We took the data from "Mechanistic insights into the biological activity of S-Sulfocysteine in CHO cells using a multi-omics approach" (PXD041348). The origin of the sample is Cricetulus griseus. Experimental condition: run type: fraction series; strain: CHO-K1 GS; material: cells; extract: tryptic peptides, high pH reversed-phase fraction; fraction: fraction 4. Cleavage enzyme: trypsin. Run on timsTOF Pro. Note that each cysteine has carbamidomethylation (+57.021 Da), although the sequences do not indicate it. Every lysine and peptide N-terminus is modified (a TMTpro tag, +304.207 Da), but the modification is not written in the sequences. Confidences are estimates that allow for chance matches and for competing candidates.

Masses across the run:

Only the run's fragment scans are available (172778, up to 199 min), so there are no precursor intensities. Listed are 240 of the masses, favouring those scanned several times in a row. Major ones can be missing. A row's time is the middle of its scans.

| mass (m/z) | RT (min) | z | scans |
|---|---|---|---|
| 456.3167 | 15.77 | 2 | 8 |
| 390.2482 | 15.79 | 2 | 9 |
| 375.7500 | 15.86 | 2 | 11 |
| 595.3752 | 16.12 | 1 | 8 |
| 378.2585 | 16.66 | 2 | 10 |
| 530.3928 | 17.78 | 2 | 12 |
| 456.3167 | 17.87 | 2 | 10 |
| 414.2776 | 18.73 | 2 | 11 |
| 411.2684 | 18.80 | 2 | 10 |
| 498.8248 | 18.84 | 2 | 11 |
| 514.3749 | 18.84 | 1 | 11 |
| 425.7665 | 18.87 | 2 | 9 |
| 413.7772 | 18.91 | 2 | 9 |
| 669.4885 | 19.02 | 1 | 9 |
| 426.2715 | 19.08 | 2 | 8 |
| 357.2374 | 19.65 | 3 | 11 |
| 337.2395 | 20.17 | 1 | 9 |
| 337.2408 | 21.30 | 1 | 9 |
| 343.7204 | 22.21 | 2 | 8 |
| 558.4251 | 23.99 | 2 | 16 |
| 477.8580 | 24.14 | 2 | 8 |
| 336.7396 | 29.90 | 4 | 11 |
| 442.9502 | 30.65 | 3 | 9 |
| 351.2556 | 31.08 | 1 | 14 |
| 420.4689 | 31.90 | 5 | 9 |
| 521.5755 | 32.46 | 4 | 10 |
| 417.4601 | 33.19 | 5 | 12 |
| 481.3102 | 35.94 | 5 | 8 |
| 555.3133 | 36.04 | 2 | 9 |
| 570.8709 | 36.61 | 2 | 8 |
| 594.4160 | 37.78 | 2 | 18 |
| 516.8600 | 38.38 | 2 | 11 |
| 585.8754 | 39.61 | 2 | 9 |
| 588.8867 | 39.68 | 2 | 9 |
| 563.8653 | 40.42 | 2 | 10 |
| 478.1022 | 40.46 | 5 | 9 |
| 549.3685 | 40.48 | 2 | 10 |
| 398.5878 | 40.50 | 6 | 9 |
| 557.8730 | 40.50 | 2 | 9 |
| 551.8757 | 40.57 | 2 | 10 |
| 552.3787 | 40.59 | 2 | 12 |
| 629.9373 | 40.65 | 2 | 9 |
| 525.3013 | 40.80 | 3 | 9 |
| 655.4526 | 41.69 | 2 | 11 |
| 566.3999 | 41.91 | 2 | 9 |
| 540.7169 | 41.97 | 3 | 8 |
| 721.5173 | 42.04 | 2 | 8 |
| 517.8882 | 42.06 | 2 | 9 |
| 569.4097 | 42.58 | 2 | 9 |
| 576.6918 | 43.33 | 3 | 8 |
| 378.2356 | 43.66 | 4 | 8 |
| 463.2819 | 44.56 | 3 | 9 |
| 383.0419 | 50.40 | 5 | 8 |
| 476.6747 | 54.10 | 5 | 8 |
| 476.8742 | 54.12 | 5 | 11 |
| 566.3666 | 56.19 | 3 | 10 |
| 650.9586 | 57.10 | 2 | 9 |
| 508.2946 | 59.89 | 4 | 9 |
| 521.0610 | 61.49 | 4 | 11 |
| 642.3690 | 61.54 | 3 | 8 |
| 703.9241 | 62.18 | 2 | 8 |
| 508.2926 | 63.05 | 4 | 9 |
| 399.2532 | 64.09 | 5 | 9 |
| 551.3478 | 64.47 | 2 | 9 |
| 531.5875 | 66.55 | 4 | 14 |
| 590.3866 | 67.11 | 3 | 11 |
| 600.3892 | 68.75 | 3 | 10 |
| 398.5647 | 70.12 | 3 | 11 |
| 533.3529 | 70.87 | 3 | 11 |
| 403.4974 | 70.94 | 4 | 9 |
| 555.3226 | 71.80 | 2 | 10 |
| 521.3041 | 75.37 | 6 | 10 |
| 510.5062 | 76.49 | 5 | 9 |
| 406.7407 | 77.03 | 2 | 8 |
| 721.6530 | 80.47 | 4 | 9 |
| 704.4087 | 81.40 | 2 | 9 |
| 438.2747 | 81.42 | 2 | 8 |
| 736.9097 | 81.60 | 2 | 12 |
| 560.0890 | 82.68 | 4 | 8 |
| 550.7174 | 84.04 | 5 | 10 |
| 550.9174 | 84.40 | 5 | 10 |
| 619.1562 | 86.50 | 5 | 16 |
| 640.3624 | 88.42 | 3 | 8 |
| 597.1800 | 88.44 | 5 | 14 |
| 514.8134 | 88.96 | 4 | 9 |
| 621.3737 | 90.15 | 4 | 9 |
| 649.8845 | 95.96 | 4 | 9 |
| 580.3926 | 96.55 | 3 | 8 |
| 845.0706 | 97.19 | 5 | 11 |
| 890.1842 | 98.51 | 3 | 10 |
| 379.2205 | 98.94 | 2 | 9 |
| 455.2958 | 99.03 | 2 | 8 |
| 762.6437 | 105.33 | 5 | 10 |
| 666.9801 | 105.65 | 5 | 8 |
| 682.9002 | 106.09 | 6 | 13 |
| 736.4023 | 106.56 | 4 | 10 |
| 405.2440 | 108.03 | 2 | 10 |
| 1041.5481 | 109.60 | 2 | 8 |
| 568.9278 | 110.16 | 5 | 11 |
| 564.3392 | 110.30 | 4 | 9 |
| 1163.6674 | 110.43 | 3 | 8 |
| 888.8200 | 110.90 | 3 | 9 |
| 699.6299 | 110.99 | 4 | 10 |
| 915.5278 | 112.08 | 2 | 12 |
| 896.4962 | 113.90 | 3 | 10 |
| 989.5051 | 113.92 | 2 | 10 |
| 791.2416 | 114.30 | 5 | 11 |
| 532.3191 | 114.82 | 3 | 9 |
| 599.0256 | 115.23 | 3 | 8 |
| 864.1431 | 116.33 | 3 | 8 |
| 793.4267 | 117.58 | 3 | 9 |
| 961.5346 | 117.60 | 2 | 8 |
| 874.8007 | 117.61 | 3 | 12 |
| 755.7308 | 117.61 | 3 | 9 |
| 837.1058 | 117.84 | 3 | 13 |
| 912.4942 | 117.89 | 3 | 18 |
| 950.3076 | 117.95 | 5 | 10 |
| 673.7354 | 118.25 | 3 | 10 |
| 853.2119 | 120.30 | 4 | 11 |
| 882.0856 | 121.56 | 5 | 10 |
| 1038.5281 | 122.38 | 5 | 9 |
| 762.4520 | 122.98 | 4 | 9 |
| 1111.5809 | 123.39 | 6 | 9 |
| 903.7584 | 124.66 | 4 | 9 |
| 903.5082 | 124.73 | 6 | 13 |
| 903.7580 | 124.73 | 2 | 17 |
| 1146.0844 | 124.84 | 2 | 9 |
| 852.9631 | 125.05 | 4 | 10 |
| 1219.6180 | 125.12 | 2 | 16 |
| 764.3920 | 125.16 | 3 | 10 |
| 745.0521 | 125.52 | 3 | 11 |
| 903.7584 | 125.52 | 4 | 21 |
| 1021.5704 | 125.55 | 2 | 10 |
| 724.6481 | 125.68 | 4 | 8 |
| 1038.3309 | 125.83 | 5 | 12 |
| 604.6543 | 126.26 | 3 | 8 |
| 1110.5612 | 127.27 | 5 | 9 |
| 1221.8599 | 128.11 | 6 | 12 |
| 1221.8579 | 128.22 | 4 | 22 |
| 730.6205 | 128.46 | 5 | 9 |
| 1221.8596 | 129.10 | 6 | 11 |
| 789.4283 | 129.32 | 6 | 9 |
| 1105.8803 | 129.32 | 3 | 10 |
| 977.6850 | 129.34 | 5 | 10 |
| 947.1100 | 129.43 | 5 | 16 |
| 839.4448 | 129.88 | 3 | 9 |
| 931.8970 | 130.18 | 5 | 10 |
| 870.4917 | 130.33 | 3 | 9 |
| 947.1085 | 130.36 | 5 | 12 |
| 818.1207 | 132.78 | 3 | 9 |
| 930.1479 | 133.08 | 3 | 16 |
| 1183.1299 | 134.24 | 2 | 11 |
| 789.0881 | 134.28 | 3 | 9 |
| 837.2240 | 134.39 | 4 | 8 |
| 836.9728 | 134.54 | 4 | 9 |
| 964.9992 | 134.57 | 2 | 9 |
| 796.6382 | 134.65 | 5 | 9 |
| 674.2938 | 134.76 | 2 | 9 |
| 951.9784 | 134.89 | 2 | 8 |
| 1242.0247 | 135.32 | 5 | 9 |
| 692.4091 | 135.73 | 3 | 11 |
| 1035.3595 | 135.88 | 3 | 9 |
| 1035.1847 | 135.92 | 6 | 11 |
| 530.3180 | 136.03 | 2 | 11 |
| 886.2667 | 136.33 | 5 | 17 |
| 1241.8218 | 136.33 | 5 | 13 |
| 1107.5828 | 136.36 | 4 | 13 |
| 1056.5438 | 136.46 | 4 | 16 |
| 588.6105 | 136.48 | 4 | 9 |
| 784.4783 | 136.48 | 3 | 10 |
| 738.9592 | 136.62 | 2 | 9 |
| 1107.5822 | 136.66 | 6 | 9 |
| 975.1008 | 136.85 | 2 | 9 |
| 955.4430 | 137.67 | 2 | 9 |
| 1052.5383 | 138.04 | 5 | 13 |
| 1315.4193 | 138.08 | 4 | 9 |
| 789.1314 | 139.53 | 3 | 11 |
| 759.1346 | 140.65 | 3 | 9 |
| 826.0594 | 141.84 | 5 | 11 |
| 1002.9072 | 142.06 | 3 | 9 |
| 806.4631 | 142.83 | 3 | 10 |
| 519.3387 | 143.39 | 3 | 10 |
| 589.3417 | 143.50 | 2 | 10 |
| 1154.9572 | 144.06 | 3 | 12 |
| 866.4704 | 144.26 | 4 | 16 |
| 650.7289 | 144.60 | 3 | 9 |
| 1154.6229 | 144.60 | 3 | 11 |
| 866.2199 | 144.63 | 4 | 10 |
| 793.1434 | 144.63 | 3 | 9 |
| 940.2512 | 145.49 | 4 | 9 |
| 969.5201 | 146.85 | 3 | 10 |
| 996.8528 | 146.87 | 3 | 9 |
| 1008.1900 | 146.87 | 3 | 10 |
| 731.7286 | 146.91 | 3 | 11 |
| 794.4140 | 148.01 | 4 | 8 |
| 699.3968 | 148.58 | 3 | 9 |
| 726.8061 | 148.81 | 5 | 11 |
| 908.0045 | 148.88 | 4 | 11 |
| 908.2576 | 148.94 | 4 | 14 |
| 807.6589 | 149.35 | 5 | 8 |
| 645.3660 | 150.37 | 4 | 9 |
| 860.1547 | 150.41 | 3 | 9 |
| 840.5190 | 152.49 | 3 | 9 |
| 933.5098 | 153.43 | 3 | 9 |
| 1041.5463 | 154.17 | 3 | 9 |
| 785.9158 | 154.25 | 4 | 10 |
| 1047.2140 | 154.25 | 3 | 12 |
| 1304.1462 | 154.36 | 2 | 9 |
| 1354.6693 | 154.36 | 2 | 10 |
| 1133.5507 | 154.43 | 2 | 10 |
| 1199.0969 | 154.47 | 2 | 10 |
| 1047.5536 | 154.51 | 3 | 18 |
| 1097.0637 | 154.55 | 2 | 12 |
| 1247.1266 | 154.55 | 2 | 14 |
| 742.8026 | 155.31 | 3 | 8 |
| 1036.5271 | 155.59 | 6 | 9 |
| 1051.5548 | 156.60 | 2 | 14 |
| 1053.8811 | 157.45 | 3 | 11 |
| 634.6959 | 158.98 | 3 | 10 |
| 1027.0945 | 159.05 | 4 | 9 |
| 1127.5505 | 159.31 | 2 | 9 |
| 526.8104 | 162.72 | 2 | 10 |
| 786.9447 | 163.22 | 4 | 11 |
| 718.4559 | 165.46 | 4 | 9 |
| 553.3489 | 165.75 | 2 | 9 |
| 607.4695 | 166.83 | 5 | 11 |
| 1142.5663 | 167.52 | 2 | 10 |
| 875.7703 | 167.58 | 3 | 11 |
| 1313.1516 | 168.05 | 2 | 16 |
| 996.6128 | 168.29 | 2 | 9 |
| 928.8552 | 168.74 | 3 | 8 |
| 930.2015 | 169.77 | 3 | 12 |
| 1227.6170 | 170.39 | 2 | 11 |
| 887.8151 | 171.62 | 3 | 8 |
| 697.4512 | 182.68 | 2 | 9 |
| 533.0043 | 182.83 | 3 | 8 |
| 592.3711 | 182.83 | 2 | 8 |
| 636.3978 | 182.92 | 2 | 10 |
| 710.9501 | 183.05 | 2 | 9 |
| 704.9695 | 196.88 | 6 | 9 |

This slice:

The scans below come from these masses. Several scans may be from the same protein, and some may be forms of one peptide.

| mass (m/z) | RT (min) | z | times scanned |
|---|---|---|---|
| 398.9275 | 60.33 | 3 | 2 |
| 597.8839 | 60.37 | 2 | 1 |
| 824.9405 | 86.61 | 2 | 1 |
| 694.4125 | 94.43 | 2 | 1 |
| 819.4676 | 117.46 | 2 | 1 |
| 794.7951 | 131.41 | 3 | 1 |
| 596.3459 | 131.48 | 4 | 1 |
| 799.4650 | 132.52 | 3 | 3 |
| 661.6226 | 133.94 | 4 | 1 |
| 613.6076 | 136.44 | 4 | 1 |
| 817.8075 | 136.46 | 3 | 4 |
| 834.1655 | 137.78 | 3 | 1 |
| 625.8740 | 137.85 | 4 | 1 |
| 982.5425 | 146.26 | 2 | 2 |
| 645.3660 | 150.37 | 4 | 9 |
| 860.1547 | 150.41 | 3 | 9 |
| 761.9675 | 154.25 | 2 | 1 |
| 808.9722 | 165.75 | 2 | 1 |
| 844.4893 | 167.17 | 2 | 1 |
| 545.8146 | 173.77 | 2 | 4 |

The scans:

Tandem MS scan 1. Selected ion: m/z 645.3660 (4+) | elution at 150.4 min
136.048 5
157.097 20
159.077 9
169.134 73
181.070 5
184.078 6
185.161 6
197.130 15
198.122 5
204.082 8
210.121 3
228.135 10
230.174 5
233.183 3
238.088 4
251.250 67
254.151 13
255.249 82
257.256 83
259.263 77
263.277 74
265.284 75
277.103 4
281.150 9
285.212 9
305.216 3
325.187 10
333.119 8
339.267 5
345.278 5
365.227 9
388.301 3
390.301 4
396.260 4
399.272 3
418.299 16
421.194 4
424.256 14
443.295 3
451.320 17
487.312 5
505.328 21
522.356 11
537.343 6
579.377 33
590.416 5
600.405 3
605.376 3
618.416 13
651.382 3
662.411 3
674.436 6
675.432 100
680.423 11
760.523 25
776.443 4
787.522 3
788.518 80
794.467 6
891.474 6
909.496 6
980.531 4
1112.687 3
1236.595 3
Possible identities:
1. ISLGLPVGAVINCADNTGAK - almost certain
Assignments:
136.048 5 ?
157.097 20 ?
159.077 9 ?
169.134 73 ?
181.070 5 ?
184.078 6 ?
185.161 6 ?
197.130 15 ?
198.122 5 ?
204.082 8 ?
210.121 3 ?
228.135 10 internal VGA
230.174 5 ?
233.183 3 ?
238.088 4 ?
251.250 67 ?
254.151 13 internal PVG
255.249 82 ?
257.256 83 ?
259.263 77 ?
263.277 74 ?
265.284 75 ?
277.103 4 ?
281.150 9 ?
285.212 9 ?
305.216 3 whole tag
325.187 10 internal PVGA
333.119 8 ?
339.267 5 ?
345.278 5 ?
365.227 9 ?
388.301 3 ?
390.301 4 a1
396.260 4 ?
399.272 3 ?
418.299 16 b1
421.194 4 ?
424.256 14 internal PVGAV
443.295 3 ?
451.320 17 y1
487.312 5 b2-H2O
505.328 21 b2
522.356 11 y2
537.343 6 ?
579.377 33 y3
590.416 5 a3
600.405 3 b3-H2O
605.376 3 ?
618.416 13 b3
651.382 3 ?
662.411 3 y4-H2O
674.436 6 ?
675.432 100 b4
680.423 11 y4
760.523 25 a5
776.443 4 ?
787.522 3 ?
788.518 80 b5
794.467 6 y5
891.474 6 y6-H2O
909.496 6 y6
980.531 4 y7
1112.687 3 b9
1236.595 3 y9-H2O

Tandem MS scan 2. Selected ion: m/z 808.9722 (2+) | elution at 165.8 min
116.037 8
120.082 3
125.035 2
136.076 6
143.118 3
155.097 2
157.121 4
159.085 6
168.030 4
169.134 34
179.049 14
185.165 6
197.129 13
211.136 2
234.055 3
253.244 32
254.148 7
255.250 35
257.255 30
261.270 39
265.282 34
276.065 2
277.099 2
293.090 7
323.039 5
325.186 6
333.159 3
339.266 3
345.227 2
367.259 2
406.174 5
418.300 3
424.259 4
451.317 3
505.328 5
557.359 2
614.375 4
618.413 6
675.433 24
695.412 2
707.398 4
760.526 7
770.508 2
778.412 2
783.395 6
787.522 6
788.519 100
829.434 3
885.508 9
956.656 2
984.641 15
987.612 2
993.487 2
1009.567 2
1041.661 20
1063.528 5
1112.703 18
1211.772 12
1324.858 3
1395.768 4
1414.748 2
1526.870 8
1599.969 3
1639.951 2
Compared with scan 1, this peptide measures about 961.51 Da lighter. The peaks in common include scan 1's b1, b2, b3, b4, b5 and b9.
Possible identities:
1. ISLGLPVGAVINC - almost certain
Assignments:
116.037 8 ?
120.082 3 ?
125.035 2 ?
136.076 6 ?
143.118 3 ?
155.097 2 ?
157.121 4 ?
159.085 6 ?
168.030 4 ?
169.134 34 ?
179.049 14 y1
185.165 6 ?
197.129 13 ?
211.136 2 ?
234.055 3 ?
253.244 32 ?
254.148 7 internal PVG
255.250 35 ?
257.255 30 ?
261.270 39 ?
265.282 34 ?
276.065 2 y2-NH3
277.099 2 ?
293.090 7 y2
323.039 5 ?
325.186 6 internal PVGA
333.159 3 ?
339.266 3 ?
345.227 2 ?
367.259 2 ?
406.174 5 y3
418.300 3 b1
424.259 4 ?
451.317 3 ?
505.328 5 b2
557.359 2 ?
614.375 4 ?
618.413 6 b3
675.433 24 b4
695.412 2 ?
707.398 4 ?
760.526 7 a5
770.508 2 b5-H2O
778.412 2 ?
783.395 6 ?
787.522 6 ?
788.519 100 b5
829.434 3 y8
885.508 9 ?
956.656 2 ?
984.641 15 b7
987.612 2 ?
993.487 2 ?
1009.567 2 ?
1041.661 20 b8
1063.528 5 ?
1112.703 18 b9
1211.772 12 b10
1324.858 3 b11
1395.768 4 ?
1414.748 2 ?
1526.870 8 ?
1599.969 3 ?
1639.951 2 ?

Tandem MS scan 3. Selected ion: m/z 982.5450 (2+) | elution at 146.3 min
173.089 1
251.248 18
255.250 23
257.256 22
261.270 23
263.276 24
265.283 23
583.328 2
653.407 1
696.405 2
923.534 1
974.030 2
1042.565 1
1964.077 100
Possible identities:
1. MFIGGLSWDTTK - highly likely
Assignments:
173.089 1 ?
251.248 18 ?
255.250 23 ?
257.256 22 ?
261.270 23 ?
263.276 24 ?
265.283 23 ?
583.328 2 b2
653.407 1 y3
696.405 2 b3
923.534 1 b6
974.030 2 p-NH3 2+
1042.565 1 ?
1964.077 100 p

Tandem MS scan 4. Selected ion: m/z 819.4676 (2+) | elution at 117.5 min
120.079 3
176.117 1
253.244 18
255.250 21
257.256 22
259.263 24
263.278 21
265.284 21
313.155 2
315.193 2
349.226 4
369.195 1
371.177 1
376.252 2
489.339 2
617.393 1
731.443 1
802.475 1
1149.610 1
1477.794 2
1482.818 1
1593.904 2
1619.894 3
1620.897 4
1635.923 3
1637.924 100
Possible identities:
1. ALQNAVTTFVNR - highly likely
Assignments:
120.079 3 Imm-F
176.117 1 ?
253.244 18 ?
255.250 21 ?
257.256 22 ?
259.263 24 ?
263.278 21 ?
265.284 21 ?
313.155 2 ?
315.193 2 ?
349.226 4 ?
369.195 1 y6 2+
371.177 1 ?
376.252 2 b1
489.339 2 b2
617.393 1 b3
731.443 1 b4
802.475 1 b5
1149.610 1 y10
1477.794 2 ?
1482.818 1 ?
1593.904 2 ?
1619.894 3 ?
1620.897 4 ?
1635.923 3 ?
1637.924 100 p

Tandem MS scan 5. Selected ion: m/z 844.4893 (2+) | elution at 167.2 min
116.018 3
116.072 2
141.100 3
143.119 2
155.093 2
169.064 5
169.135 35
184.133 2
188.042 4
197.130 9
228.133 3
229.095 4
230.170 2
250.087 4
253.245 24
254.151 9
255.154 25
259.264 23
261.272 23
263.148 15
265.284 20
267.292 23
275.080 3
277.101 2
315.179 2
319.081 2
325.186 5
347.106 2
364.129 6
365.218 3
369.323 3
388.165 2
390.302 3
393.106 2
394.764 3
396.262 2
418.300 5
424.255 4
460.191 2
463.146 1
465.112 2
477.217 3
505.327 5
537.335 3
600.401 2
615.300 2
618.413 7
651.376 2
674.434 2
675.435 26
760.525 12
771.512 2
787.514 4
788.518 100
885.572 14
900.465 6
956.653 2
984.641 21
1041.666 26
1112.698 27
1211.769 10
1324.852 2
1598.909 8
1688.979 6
Compared with scan 2, this peptide measures about 71.03 Da heavier. The peaks in common include that scan's b3, b4, b5, b7, b8, b9, b10 and b11. Shifted by that mass: scan 2's y1 to 250.087 (y2 here), y2 to 364.129 (y3 here), y3 to 477.217 (y4 here), y8 to 900.465 (y9 here).
Possible identities:
1. ISLGLPVGAVINCA - almost certain
Assignments:
116.018 3 ?
116.072 2 ?
141.100 3 ?
143.119 2 ?
155.093 2 ?
169.064 5 ?
169.135 35 internal PV-CO
184.133 2 ?
188.042 4 ?
197.130 9 internal PV
228.133 3 internal IN
229.095 4 ?
230.170 2 ?
250.087 4 y2
253.245 24 ?
254.151 9 internal PVG
255.154 25 ?
259.264 23 ?
261.272 23 ?
263.148 15 ?
265.284 20 ?
267.292 23 ?
275.080 3 internal NC
277.101 2 ?
315.179 2 ?
319.081 2 ?
325.186 5 internal PVGA
347.106 2 y3-NH3
364.129 6 y3
365.218 3 ?
369.323 3 ?
388.165 2 internal INC
390.302 3 a1
393.106 2 ?
394.764 3 ?
396.262 2 ?
418.300 5 b1
424.255 4 internal PVGAV
460.191 2 y4-NH3
463.146 1 ?
465.112 2 ?
477.217 3 y4
505.327 5 b2
537.335 3 ?
600.401 2 b3-H2O
615.300 2 ?
618.413 7 b3
651.376 2 ?
674.434 2 ?
675.435 26 b4
760.525 12 a5
771.512 2 ?
787.514 4 ?
788.518 100 b5
885.572 14 b6
900.465 6 y9
956.653 2 ?
984.641 21 b7
1041.666 26 b8
1112.698 27 b9
1211.769 10 b10
1324.852 2 b11
1598.909 8 b13
1688.979 6 ?

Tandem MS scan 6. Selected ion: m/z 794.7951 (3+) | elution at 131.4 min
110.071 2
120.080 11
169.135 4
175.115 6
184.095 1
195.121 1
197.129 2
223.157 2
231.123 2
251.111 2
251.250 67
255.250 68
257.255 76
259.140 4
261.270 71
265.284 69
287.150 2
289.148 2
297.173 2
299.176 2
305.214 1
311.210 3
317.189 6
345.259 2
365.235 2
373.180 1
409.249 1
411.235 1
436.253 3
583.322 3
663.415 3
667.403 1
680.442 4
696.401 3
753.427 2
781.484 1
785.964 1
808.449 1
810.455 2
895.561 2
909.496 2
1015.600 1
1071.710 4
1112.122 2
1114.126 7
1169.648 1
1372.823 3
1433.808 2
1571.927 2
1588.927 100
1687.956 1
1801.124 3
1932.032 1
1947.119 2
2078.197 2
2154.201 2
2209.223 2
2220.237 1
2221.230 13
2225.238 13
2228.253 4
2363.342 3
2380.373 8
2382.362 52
Possible identities:
1. MFIGGLSWDTSKK - highly likely
Assignments:
110.071 2 ?
120.080 11 Imm-F
169.135 4 ?
175.115 6 ?
184.095 1 ?
195.121 1 ?
197.129 2 ?
223.157 2 ?
231.123 2 ?
251.111 2 ?
251.250 67 ?
255.250 68 ?
257.255 76 ?
259.140 4 ?
261.270 71 ?
265.284 69 ?
287.150 2 ?
289.148 2 ?
297.173 2 ?
299.176 2 ?
305.214 1 whole tag
311.210 3 ?
317.189 6 ?
345.259 2 ?
365.235 2 ?
373.180 1 ?
409.249 1 ?
411.235 1 ?
436.253 3 b1
583.322 3 b2
663.415 3 ?
667.403 1 ?
680.442 4 ?
696.401 3 b3
753.427 2 b4
781.484 1 ?
785.964 1 ?
808.449 1 ?
810.455 2 b5
895.561 2 ?
909.496 2 ?
1015.600 1 ?
1071.710 4 y4
1112.122 2 ?
1114.126 7 ?
1169.648 1 ?
1372.823 3 y6
1433.808 2 ?
1571.927 2 ?
1588.927 100 ?
1687.956 1 ?
1801.124 3 ?
1932.032 1 b12
1947.119 2 y12
2078.197 2 ?
2154.201 2 ?
2209.223 2 ?
2220.237 1 ?
2221.230 13 ?
2225.238 13 ?
2228.253 4 ?
2363.342 3 ?
2380.373 8 ?
2382.362 52 p

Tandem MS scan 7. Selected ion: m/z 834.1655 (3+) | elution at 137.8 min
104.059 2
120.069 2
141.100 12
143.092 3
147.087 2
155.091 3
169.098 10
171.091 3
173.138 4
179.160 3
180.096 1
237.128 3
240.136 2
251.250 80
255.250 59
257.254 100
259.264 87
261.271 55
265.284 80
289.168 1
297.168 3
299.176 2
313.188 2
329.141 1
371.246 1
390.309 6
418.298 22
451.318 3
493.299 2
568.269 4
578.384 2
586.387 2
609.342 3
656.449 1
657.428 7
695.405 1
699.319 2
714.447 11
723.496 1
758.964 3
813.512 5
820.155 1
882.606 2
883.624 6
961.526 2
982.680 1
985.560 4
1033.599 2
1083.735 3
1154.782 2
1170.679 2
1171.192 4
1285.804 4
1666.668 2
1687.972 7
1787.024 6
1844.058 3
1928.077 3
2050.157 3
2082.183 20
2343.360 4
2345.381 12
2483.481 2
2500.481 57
Possible identities:
1. LPAAGVGDMVMATVKK - highly likely
Assignments:
104.059 2 ?
120.069 2 ?
141.100 12 ?
143.092 3 ?
147.087 2 ?
155.091 3 ?
169.098 10 ?
171.091 3 ?
173.138 4 ?
179.160 3 ?
180.096 1 ?
237.128 3 ?
240.136 2 ?
251.250 80 ?
255.250 59 ?
257.254 100 ?
259.264 87 ?
261.271 55 ?
265.284 80 ?
289.168 1 ?
297.168 3 ?
299.176 2 ?
313.188 2 ?
329.141 1 ?
371.246 1 ?
390.309 6 a1
418.298 22 b1
451.318 3 y1
493.299 2 ?
568.269 4 ?
578.384 2 ?
586.387 2 b3
609.342 3 ?
656.449 1 ?
657.428 7 b4
695.405 1 ?
699.319 2 ?
714.447 11 b5
723.496 1 ?
758.964 3 ?
813.512 5 b6
820.155 1 ?
882.606 2 ?
883.624 6 y2
961.526 2 ?
982.680 1 y3
985.560 4 b8
1033.599 2 y15-NH3 2+
1083.735 3 y4
1154.782 2 y5
1170.679 2 ?
1171.192 4 ?
1285.804 4 y6
1666.668 2 ?
1687.972 7 y10
1787.024 6 y11
1844.058 3 y12
1928.077 3 ?
2050.157 3 b15
2082.183 20 ?
2343.360 4 ?
2345.381 12 ?
2483.481 2 ?
2500.481 57 p

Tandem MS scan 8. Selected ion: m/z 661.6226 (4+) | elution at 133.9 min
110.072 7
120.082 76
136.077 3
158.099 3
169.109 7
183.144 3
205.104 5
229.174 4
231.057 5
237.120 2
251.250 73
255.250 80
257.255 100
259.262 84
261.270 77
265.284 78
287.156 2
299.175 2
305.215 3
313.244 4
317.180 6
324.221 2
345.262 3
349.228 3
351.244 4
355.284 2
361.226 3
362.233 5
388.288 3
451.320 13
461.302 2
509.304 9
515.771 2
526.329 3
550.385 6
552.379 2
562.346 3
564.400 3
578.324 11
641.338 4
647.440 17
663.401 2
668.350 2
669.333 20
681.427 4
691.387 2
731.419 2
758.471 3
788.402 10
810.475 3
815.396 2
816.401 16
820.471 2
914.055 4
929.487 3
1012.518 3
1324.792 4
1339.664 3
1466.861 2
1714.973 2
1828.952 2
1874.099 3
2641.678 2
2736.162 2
Possible identities:
1. GFCFITFKEEEPVK - almost certain
Assignments:
110.072 7 ?
120.082 76 Imm-F
136.077 3 ?
158.099 3 ?
169.109 7 ?
183.144 3 ?
205.104 5 ?
229.174 4 ?
231.057 5 ?
237.120 2 ?
251.250 73 ?
255.250 80 ?
257.255 100 ?
259.262 84 ?
261.270 77 ?
265.284 78 ?
287.156 2 ?
299.175 2 ?
305.215 3 whole tag
313.244 4 ?
317.180 6 ?
324.221 2 y3 2+
345.262 3 ?
349.228 3 ?
351.244 4 ?
355.284 2 ?
361.226 3 ?
362.233 5 b1
388.288 3 ?
451.320 13 y1
461.302 2 ?
509.304 9 b2
515.771 2 ?
526.329 3 ?
550.385 6 y2
552.379 2 ?
562.346 3 ?
564.400 3 ?
578.324 11 ?
641.338 4 a3
647.440 17 y3
663.401 2 ?
668.350 2 ?
669.333 20 b3
681.427 4 internal TFK
691.387 2 ?
731.419 2 ?
758.471 3 y4-H2O
788.402 10 a4
810.475 3 ?
815.396 2 ?
816.401 16 b4
820.471 2 ?
914.055 4 ?
929.487 3 b5
1012.518 3 b6-H2O
1324.792 4 ?
1339.664 3 ?
1466.861 2 y7
1714.973 2 y9
1828.952 2 ?
1874.099 3 ?
2641.678 2 ?
2736.162 2 ?

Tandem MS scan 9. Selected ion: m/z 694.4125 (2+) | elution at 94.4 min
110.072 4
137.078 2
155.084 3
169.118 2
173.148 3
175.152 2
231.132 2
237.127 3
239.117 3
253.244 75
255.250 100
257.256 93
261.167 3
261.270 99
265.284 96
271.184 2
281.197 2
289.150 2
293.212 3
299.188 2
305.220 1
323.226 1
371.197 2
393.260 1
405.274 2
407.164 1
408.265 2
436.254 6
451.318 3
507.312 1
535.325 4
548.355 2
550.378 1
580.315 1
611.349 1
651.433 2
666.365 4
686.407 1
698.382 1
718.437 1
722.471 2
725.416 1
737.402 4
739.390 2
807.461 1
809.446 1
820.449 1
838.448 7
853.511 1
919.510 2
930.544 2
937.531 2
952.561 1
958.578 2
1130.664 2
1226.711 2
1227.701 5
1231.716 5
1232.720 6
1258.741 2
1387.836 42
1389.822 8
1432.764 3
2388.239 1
Possible identities:
1. MVMATVK - highly likely
Assignments:
110.072 4 ?
137.078 2 ?
155.084 3 ?
169.118 2 ?
173.148 3 ?
175.152 2 ?
231.132 2 ?
237.127 3 ?
239.117 3 ?
253.244 75 ?
255.250 100 ?
257.256 93 ?
261.167 3 ?
261.270 99 ?
265.284 96 ?
271.184 2 ?
281.197 2 ?
289.150 2 ?
293.212 3 ?
299.188 2 ?
305.220 1 ?
323.226 1 ?
371.197 2 ?
393.260 1 ?
405.274 2 ?
407.164 1 ?
408.265 2 a1
436.254 6 b1
451.318 3 y1
507.312 1 ?
535.325 4 b2
548.355 2 ?
550.378 1 y2
580.315 1 ?
611.349 1 ?
651.433 2 y3
666.365 4 b3
686.407 1 ?
698.382 1 ?
718.437 1 ?
722.471 2 y4
725.416 1 ?
737.402 4 b4
739.390 2 ?
807.461 1 ?
809.446 1 ?
820.449 1 b5-H2O
838.448 7 b5
853.511 1 y5
919.510 2 b6-H2O
930.544 2 ?
937.531 2 b6
952.561 1 ?
958.578 2 ?
1130.664 2 ?
1226.711 2 ?
1227.701 5 ?
1231.716 5 ?
1232.720 6 ?
1258.741 2 ?
1387.836 42 p
1389.822 8 ?
1432.764 3 ?
2388.239 1 ?

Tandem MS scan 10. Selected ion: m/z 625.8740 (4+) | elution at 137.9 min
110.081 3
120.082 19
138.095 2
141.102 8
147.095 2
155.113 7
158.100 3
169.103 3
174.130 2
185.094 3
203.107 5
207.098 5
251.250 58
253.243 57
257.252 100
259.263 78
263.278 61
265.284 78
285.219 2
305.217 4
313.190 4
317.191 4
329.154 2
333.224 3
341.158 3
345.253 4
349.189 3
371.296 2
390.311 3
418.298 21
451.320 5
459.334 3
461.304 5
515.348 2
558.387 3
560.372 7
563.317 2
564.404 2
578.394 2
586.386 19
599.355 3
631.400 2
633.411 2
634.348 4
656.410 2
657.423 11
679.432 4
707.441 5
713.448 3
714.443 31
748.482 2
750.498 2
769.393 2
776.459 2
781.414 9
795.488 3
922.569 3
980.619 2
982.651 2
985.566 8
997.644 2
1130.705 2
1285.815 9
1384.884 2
The same neutral mass as scan 7, in a different charge state and at about the same time. Shared peaks include scan 7's b1, b3, b4, b5, b8, y1 and y6.
Possible identities:
1. LPAAGVGDMVMATVKK - almost certain
Assignments:
110.081 3 ?
120.082 19 ?
138.095 2 ?
141.102 8 ?
147.095 2 ?
155.113 7 ?
158.100 3 ?
169.103 3 ?
174.130 2 ?
185.094 3 ?
203.107 5 ?
207.098 5 ?
251.250 58 ?
253.243 57 ?
257.252 100 ?
259.263 78 ?
263.278 61 ?
265.284 78 ?
285.219 2 ?
305.217 4 ?
313.190 4 ?
317.191 4 ?
329.154 2 ?
333.224 3 ?
341.158 3 ?
345.253 4 ?
349.189 3 ?
371.296 2 ?
390.311 3 ?
418.298 21 b1
451.320 5 y1
459.334 3 ?
461.304 5 ?
515.348 2 b2
558.387 3 a3
560.372 7 ?
563.317 2 ?
564.404 2 ?
578.394 2 ?
586.386 19 b3
599.355 3 ?
631.400 2 ?
633.411 2 ?
634.348 4 ?
656.410 2 ?
657.423 11 b4
679.432 4 ?
707.441 5 ?
713.448 3 ?
714.443 31 b5
748.482 2 ?
750.498 2 ?
769.393 2 ?
776.459 2 ?
781.414 9 ?
795.488 3 ?
922.569 3 ?
980.619 2 ?
982.651 2 ?
985.566 8 b8
997.644 2 ?
1130.705 2 ?
1285.815 9 y6
1384.884 2 y7

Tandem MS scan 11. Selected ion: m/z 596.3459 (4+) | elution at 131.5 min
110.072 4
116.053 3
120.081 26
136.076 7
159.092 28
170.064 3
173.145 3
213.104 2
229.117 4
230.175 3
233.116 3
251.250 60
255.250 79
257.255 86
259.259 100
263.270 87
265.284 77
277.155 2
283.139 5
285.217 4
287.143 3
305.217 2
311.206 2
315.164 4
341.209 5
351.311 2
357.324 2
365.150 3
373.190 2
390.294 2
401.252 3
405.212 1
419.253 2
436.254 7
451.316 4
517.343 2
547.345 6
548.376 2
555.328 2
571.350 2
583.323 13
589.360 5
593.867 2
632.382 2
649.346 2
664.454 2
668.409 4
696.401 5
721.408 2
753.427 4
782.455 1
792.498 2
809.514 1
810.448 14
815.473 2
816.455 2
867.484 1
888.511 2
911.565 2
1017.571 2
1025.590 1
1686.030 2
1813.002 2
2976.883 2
Same neutral mass as scan 6, in a different charge state and at about the same time. Shared peaks include that scan's b1, b2, b3, b4 and b5.
Possible identities:
1. MFIGGLSWDTSKK - almost certain
Assignments:
110.072 4 ?
116.053 3 ?
120.081 26 Imm-F
136.076 7 ?
159.092 28 Imm-W
170.064 3 ?
173.145 3 ?
213.104 2 ?
229.117 4 ?
230.175 3 ?
233.116 3 ?
251.250 60 ?
255.250 79 ?
257.255 86 ?
259.259 100 ?
263.270 87 ?
265.284 77 ?
277.155 2 ?
283.139 5 ?
285.217 4 ?
287.143 3 ?
305.217 2 ?
311.206 2 ?
315.164 4 ?
341.209 5 ?
351.311 2 ?
357.324 2 ?
365.150 3 ?
373.190 2 ?
390.294 2 ?
401.252 3 ?
405.212 1 ?
419.253 2 ?
436.254 7 b1
451.316 4 y1
517.343 2 ?
547.345 6 ?
548.376 2 ?
555.328 2 a2
571.350 2 ?
583.323 13 b2
589.360 5 ?
593.867 2 y5 2+
632.382 2 ?
649.346 2 ?
664.454 2 ?
668.409 4 a3
696.401 5 b3
721.408 2 ?
753.427 4 b4
782.455 1 a5
792.498 2 ?
809.514 1 ?
810.448 14 b5
815.473 2 y9 2+
816.455 2 ?
867.484 1 ?
888.511 2 ?
911.565 2 ?
1017.571 2 ?
1025.590 1 ?
1686.030 2 ?
1813.002 2 ?
2976.883 2 ?

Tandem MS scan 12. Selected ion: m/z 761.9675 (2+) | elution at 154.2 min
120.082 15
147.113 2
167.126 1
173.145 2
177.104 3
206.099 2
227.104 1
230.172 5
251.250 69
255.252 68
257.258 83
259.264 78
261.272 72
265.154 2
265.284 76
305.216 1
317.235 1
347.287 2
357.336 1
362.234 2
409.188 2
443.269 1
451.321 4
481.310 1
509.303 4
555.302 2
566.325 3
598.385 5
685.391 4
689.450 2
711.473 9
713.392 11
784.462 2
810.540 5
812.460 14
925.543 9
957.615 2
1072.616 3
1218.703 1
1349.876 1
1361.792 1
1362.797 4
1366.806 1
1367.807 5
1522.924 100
Possible identities:
1. GFGFVLFK - highly likely
Assignments:
120.082 15 Imm-F
147.113 2 ?
167.126 1 ?
173.145 2 ?
177.104 3 ?
206.099 2 ?
227.104 1 ?
230.172 5 ?
251.250 69 ?
255.252 68 ?
257.258 83 ?
259.264 78 ?
261.272 72 ?
265.154 2 ?
265.284 76 ?
305.216 1 whole tag
317.235 1 ?
347.287 2 ?
357.336 1 ?
362.234 2 b1
409.188 2 ?
443.269 1 ?
451.321 4 y1
481.310 1 a2
509.303 4 b2
555.302 2 ?
566.325 3 b3
598.385 5 y2
685.391 4 ?
689.450 2 ?
711.473 9 y3
713.392 11 b4
784.462 2 a5
810.540 5 y4
812.460 14 b5
925.543 9 b6
957.615 2 y5
1072.616 3 b7
1218.703 1 ?
1349.876 1 ?
1361.792 1 ?
1362.797 4 ?
1366.806 1 ?
1367.807 5 ?
1522.924 100 p

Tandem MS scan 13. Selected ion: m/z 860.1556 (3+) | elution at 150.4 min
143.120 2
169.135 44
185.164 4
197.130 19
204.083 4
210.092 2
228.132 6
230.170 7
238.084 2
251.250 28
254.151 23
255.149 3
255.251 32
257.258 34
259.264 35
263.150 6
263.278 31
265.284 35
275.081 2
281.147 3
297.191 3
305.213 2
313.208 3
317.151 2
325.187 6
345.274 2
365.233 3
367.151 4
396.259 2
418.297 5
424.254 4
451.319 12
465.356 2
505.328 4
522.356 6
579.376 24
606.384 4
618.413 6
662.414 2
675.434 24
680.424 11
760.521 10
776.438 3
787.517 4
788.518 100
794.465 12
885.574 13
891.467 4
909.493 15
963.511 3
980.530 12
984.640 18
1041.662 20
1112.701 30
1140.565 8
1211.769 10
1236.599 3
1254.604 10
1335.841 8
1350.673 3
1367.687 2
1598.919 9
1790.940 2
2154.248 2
The same neutral mass as scan 1, in a different charge state and at about the same time. The peaks in common include scan 1's b9, y1, y2, y3, y4, y5, y6 and y7.
Possible identities:
1. ISLGLPVGAVINCADNTGAK - almost certain
Assignments:
143.120 2 ?
169.135 44 internal PV-CO
185.164 4 ?
197.130 19 internal PV
204.083 4 ?
210.092 2 ?
228.132 6 internal IN
230.170 7 ?
238.084 2 ?
251.250 28 ?
254.151 23 internal PVG
255.149 3 ?
255.251 32 ?
257.258 34 ?
259.264 35 ?
263.150 6 ?
263.278 31 ?
265.284 35 ?
275.081 2 internal NC
281.147 3 ?
297.191 3 ?
305.213 2 whole tag
313.208 3 ?
317.151 2 ?
325.187 6 internal PVGA
345.274 2 ?
365.233 3 ?
367.151 4 ?
396.259 2 ?
418.297 5 b1
424.254 4 internal PVGAV
451.319 12 y1
465.356 2 ?
505.328 4 b2
522.356 6 y2
579.376 24 y3
606.384 4 ?
618.413 6 b3
662.414 2 y4-H2O
675.434 24 b4
680.424 11 y4
760.521 10 a5
776.438 3 ?
787.517 4 ?
788.518 100 b5
794.465 12 y5
885.574 13 b6
891.467 4 ?
909.493 15 y6
963.511 3 y7-NH3
980.530 12 y7
984.640 18 b7
1041.662 20 b8
1112.701 30 b9
1140.565 8 y8
1211.769 10 b10
1236.599 3 y9-H2O
1254.604 10 y9
1335.841 8 ?
1350.673 3 y10-NH3
1367.687 2 y10
1598.919 9 b13
1790.940 2 y15
2154.248 2 ?

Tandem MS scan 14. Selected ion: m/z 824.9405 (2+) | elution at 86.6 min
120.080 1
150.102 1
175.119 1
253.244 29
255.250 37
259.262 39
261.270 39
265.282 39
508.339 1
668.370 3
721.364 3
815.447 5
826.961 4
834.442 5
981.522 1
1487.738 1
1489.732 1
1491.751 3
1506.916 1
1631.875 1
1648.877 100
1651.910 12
Possible identities:
1. ACGQIFCGK - highly likely
Assignments:
120.080 1 Imm-F
150.102 1 ?
175.119 1 ?
253.244 29 ?
255.250 37 ?
259.262 39 ?
261.270 39 ?
265.282 39 ?
508.339 1 y2
668.370 3 y3
721.364 3 b4
815.447 5 y4
826.961 4 ?
834.442 5 b5
981.522 1 b6
1487.738 1 ?
1489.732 1 ?
1491.751 3 ?
1506.916 1 ?
1631.875 1 ?
1648.877 100 p
1651.910 12 ?

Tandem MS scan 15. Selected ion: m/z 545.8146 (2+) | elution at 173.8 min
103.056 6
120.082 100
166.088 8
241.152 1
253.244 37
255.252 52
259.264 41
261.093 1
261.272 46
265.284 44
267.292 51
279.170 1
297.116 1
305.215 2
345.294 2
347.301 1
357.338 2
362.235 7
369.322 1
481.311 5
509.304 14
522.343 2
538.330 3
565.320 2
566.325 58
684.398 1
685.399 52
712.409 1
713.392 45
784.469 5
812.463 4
Relative to scan 12, the neutral mass is about 432.31 Da lighter. The peaks in common include scan 12's b1, b2, b3, b4 and b5. Moved by the same mass: scan 12's y3 to 279.170 (y2 here).
Possible identities:
1. GFGFVLF - almost certain
Assignments:
103.056 6 ?
120.082 100 Imm-F
166.088 8 y1
241.152 1 ?
253.244 37 ?
255.252 52 ?
259.264 41 ?
261.093 1 ?
261.272 46 ?
265.284 44 ?
267.292 51 ?
279.170 1 y2
297.116 1 ?
305.215 2 whole tag
345.294 2 ?
347.301 1 ?
357.338 2 ?
362.235 7 b1
369.322 1 ?
481.311 5 a2
509.304 14 b2
522.343 2 ?
538.330 3 a3
565.320 2 ?
566.325 58 b3
684.398 1 ?
685.399 52 a4
712.409 1 ?
713.392 45 b4
784.469 5 a5
812.463 4 b5

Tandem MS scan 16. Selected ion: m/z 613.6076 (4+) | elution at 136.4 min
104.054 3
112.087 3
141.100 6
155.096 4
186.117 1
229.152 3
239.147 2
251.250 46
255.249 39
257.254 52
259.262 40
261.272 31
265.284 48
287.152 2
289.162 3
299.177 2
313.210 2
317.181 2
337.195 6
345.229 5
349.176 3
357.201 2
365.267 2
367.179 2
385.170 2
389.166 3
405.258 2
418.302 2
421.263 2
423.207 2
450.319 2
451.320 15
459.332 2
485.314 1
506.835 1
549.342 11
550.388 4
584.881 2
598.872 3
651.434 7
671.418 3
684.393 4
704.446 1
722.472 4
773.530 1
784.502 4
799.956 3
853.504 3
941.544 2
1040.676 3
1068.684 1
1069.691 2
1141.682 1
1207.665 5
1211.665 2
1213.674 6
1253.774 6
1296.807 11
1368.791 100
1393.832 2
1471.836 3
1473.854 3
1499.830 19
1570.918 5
Against scan 9, the neutral mass is about 1063.59 Da heavier. Shared peaks include that scan's y1, y2, y3, y4 and y5. Moved by the same mass: that scan's b1 to 1499.830 (b12 here).
Possible identities:
1. LNRLPAAGVGDMVMATVK - almost certain
Assignments:
104.054 3 Imm-M
112.087 3 Imm-R-NH3
141.100 6 ?
155.096 4 ?
186.117 1 ?
229.152 3 ?
239.147 2 ?
251.250 46 ?
255.249 39 ?
257.254 52 ?
259.262 40 ?
261.272 31 ?
265.284 48 ?
287.152 2 ?
289.162 3 ?
299.177 2 ?
313.210 2 ?
317.181 2 ?
337.195 6 ?
345.229 5 ?
349.176 3 ?
357.201 2 ?
365.267 2 ?
367.179 2 ?
385.170 2 ?
389.166 3 ?
405.258 2 ?
418.302 2 b1
421.263 2 ?
423.207 2 ?
450.319 2 ?
451.320 15 y1
459.332 2 ?
485.314 1 b6 2+
506.835 1 ?
549.342 11 b8 2+
550.388 4 y2
584.881 2 ?
598.872 3 b9 2+
651.434 7 y3
671.418 3 b3-NH3
684.393 4 ?
704.446 1 ?
722.472 4 y4
773.530 1 ?
784.502 4 b4-NH3
799.956 3 b13 2+
853.504 3 y5
941.544 2 ?
1040.676 3 ?
1068.684 1 ?
1069.691 2 ?
1141.682 1 ?
1207.665 5 ?
1211.665 2 ?
1213.674 6 ?
1253.774 6 b10
1296.807 11 ?
1368.791 100 b11
1393.832 2 ?
1471.836 3 a12
1473.854 3 ?
1499.830 19 b12
1570.918 5 ?

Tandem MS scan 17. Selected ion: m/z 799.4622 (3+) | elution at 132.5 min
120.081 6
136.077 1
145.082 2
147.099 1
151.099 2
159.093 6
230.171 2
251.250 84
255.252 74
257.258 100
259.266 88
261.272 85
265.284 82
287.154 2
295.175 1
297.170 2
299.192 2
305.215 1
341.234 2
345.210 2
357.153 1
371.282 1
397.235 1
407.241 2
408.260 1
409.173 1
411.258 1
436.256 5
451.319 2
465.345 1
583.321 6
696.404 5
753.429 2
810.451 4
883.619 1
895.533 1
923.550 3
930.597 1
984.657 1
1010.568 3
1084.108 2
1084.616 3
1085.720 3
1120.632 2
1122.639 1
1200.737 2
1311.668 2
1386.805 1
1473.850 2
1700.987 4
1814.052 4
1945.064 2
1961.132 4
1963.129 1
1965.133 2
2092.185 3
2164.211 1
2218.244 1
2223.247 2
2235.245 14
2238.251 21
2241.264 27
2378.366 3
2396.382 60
Against scan 3, this peptide measures about 432.29 Da heavier. The peaks in common include scan 3's b2, b3 and b6. Shifted by that mass: that scan's y3 to 1085.720 (y4 here).
Possible identities:
1. MFIGGLSWDTTKK - highly likely
Assignments:
120.081 6 Imm-F
136.077 1 ?
145.082 2 ?
147.099 1 ?
151.099 2 ?
159.093 6 Imm-W
230.171 2 ?
251.250 84 ?
255.252 74 ?
257.258 100 ?
259.266 88 ?
261.272 85 ?
265.284 82 ?
287.154 2 ?
295.175 1 ?
297.170 2 ?
299.192 2 ?
305.215 1 whole tag
341.234 2 ?
345.210 2 ?
357.153 1 ?
371.282 1 ?
397.235 1 ?
407.241 2 ?
408.260 1 a1
409.173 1 ?
411.258 1 ?
436.256 5 b1
451.319 2 y1
465.345 1 ?
583.321 6 b2
696.404 5 b3
753.429 2 b4
810.451 4 b5
883.619 1 y2
895.533 1 a6
923.550 3 b6
930.597 1 ?
984.657 1 y3
1010.568 3 b7
1084.108 2 ?
1084.616 3 ?
1085.720 3 y4
1120.632 2 ?
1122.639 1 ?
1200.737 2 y5
1311.668 2 b9
1386.805 1 y6
1473.850 2 y7
1700.987 4 y10
1814.052 4 y11
1945.064 2 ?
1961.132 4 y12
1963.129 1 ?
1965.133 2 ?
2092.185 3 ?
2164.211 1 ?
2218.244 1 ?
2223.247 2 ?
2235.245 14 ?
2238.251 21 ?
2241.264 27 ?
2378.366 3 ?
2396.382 60 p

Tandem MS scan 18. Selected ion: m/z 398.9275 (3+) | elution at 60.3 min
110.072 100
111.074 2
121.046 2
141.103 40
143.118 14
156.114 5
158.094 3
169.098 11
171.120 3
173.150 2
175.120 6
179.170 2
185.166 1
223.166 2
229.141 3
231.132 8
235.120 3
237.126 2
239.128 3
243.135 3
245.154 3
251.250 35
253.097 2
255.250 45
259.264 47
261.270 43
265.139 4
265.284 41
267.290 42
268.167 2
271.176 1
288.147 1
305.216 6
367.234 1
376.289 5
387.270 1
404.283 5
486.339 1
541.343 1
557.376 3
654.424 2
Possible identities:
1. VHPAVVIR - almost certain
Assignments:
110.072 100 Imm-H
111.074 2 Imm-H 13C
121.046 2 ?
141.103 40 ?
143.118 14 ?
156.114 5 ?
158.094 3 y1-NH3
169.098 11 ?
171.120 3 ?
173.150 2 ?
175.120 6 y1
179.170 2 ?
185.166 1 ?
223.166 2 ?
229.141 3 ?
231.132 8 ?
235.120 3 ?
237.126 2 ?
239.128 3 ?
243.135 3 ?
245.154 3 ?
251.250 35 ?
253.097 2 ?
255.250 45 ?
259.264 47 ?
261.270 43 ?
265.139 4 ?
265.284 41 ?
267.290 42 ?
268.167 2 internal PAV
271.176 1 b2 2+
288.147 1 ?
305.216 6 whole tag
367.234 1 internal PAVV
376.289 5 a1
387.270 1 y3
404.283 5 b1
486.339 1 y4
541.343 1 b2
557.376 3 y5
654.424 2 y6

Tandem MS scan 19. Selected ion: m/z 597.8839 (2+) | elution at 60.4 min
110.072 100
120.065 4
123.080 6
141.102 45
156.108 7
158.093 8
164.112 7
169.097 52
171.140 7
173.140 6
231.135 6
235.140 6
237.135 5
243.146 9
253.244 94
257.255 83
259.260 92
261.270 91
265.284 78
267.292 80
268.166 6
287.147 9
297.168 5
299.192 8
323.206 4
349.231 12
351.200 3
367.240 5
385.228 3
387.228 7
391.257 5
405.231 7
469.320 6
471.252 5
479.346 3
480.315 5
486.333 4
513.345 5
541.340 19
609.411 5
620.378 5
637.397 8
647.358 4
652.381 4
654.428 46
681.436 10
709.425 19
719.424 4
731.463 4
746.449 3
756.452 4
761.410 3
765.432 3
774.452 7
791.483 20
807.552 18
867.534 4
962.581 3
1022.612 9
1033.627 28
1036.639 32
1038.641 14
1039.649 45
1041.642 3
Same neutral mass as scan 18, at another charge and at about the same time. Recurring here: that scan's b2, y4 and y6.
Possible identities:
1. VHPAVVIR - highly likely
Assignments:
110.072 100 Imm-H
120.065 4 ?
123.080 6 ?
141.102 45 ?
156.108 7 ?
158.093 8 y1-NH3
164.112 7 ?
169.097 52 ?
171.140 7 ?
173.140 6 ?
231.135 6 ?
235.140 6 ?
237.135 5 ?
243.146 9 ?
253.244 94 ?
257.255 83 ?
259.260 92 ?
261.270 91 ?
265.284 78 ?
267.292 80 ?
268.166 6 internal PAV
287.147 9 ?
297.168 5 ?
299.192 8 ?
323.206 4 ?
349.231 12 ?
351.200 3 ?
367.240 5 ?
385.228 3 ?
387.228 7 ?
391.257 5 ?
405.231 7 ?
469.320 6 y4-NH3
471.252 5 ?
479.346 3 ?
480.315 5 internal PAVVI
486.333 4 y4
513.345 5 a2
541.340 19 b2
609.411 5 ?
620.378 5 b3-H2O
637.397 8 y6-NH3
647.358 4 ?
652.381 4 ?
654.428 46 y6
681.436 10 a4
709.425 19 b4
719.424 4 ?
731.463 4 ?
746.449 3 ?
756.452 4 ?
761.410 3 ?
765.432 3 ?
774.452 7 y7-NH3
791.483 20 y7
807.552 18 ?
867.534 4 ?
962.581 3 ?
1022.612 9 ?
1033.627 28 ?
1036.639 32 ?
1038.641 14 ?
1039.649 45 ?
1041.642 3 ?

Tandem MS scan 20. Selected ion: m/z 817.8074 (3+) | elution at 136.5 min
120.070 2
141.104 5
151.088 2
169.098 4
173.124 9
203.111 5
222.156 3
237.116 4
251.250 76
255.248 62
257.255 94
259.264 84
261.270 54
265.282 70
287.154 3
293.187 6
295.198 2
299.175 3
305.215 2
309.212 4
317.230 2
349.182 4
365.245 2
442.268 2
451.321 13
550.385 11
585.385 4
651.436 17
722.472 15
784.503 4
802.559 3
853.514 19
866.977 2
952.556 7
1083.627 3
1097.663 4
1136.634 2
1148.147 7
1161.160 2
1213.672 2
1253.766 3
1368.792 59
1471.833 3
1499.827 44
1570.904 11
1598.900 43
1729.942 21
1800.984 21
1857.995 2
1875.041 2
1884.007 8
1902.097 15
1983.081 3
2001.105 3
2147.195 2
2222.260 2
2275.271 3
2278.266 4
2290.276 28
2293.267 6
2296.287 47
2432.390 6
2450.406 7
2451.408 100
The same neutral mass as scan 16, in a different charge state and at about the same time. Recurring here: scan 16's b10, b11, b12, y1, y2, y3, y4 and y5.
Possible identities:
1. LNRLPAAGVGDMVMATVK - almost certain
Assignments:
120.070 2 ?
141.104 5 ?
151.088 2 ?
169.098 4 ?
173.124 9 ?
203.111 5 ?
222.156 3 ?
237.116 4 ?
251.250 76 ?
255.248 62 ?
257.255 94 ?
259.264 84 ?
261.270 54 ?
265.282 70 ?
287.154 3 ?
293.187 6 ?
295.198 2 ?
299.175 3 ?
305.215 2 whole tag
309.212 4 ?
317.230 2 ?
349.182 4 ?
365.245 2 ?
442.268 2 ?
451.321 13 y1
550.385 11 y2
585.385 4 ?
651.436 17 y3
722.472 15 y4
784.503 4 b4-NH3
802.559 3 ?
853.514 19 y5
866.977 2 ?
952.556 7 ?
1083.627 3 y7
1097.663 4 b8
1136.634 2 ?
1148.147 7 ?
1161.160 2 ?
1213.672 2 ?
1253.766 3 b10
1368.792 59 b11
1471.833 3 a12
1499.827 44 b12
1570.904 11 a13
1598.900 43 b13
1729.942 21 b14
1800.984 21 b15
1857.995 2 ?
1875.041 2 ?
1884.007 8 b16-H2O
1902.097 15 ?
1983.081 3 b17-H2O
2001.105 3 b17
2147.195 2 ?
2222.260 2 ?
2275.271 3 ?
2278.266 4 ?
2290.276 28 ?
2293.267 6 ?
2296.287 47 ?
2432.390 6 ?
2450.406 7 ?
2451.408 100 p

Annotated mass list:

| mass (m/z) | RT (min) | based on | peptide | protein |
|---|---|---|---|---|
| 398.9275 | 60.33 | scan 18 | VHPAVVIR | Large ribosomal subunit protein uL14 (A0A061I021) |
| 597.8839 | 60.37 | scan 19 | VHPAVVIR | Large ribosomal subunit protein uL14 (A0A061I021) |
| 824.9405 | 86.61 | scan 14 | ACGQIFCGK | Hgs |
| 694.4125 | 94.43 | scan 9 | MVMATVK | Large ribosomal subunit protein uL14 (A0A061I021) |
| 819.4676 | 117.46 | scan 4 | ALQNAVTTFVNR | Hgs |
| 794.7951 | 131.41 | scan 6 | MFIGGLSWDTSKK | a variant or close relative of Hnrnpd |
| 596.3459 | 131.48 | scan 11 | MFIGGLSWDTSKK | a variant or close relative of Hnrnpd |
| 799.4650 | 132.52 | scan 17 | MFIGGLSWDTTKK | Hnrnpd |
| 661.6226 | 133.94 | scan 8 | GFCFITFKEEEPVK | Hnrnpd |
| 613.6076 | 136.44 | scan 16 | LNRLPAAGVGDMVMATVK | Large ribosomal subunit protein uL14 (A0A061I021) |
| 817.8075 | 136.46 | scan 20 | LNRLPAAGVGDMVMATVK | Large ribosomal subunit protein uL14 (A0A061I021) |
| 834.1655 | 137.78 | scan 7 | LPAAGVGDMVMATVKK | Large ribosomal subunit protein uL14 (A0A061I021) |
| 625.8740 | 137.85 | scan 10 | LPAAGVGDMVMATVKK | Large ribosomal subunit protein uL14 (A0A061I021) |
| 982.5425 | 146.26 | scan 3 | MFIGGLSWDTTK | Hnrnpd |
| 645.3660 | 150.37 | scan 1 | ISLGLPVGAVINCADNTGAK | Large ribosomal subunit protein uL14 (A0A061I021) |
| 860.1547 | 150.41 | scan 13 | ISLGLPVGAVINCADNTGAK | Large ribosomal subunit protein uL14 (A0A061I021) |
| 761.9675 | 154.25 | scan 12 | GFGFVLFK | Hnrnpd |
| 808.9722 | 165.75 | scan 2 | ISLGLPVGAVINC | Large ribosomal subunit protein uL14 (A0A061I021) |
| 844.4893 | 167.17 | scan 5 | ISLGLPVGAVINCA | Large ribosomal subunit protein uL14 (A0A061I021) |
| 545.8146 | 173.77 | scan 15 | GFGFVLF | Hnrnpd |

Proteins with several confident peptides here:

- Scans 1, 2, 5, 7, 9, 10, 13, 16, 18, 19 and 20: 7 peptides of Large ribosomal subunit protein uL14 (H671_7g18546, A0A061I021). These scans cover residues 174-193, 207-225 and 234-241 of its 298 residues.
- Scans 3, 6, 8, 11, 12, 15 and 17: 6 peptides of Heterogeneous nuclear ribonucleoprotein D0 (Hnrnpd, A0A8C2M4Z4) or of its close relatives.
- Scans 4 and 14: 2 peptides of Hepatocyte growth factor-regulated tyrosine kinase substrate (Hgs, G3GX75). These scans cover residues 184-192 and 410-421 of its 776 residues.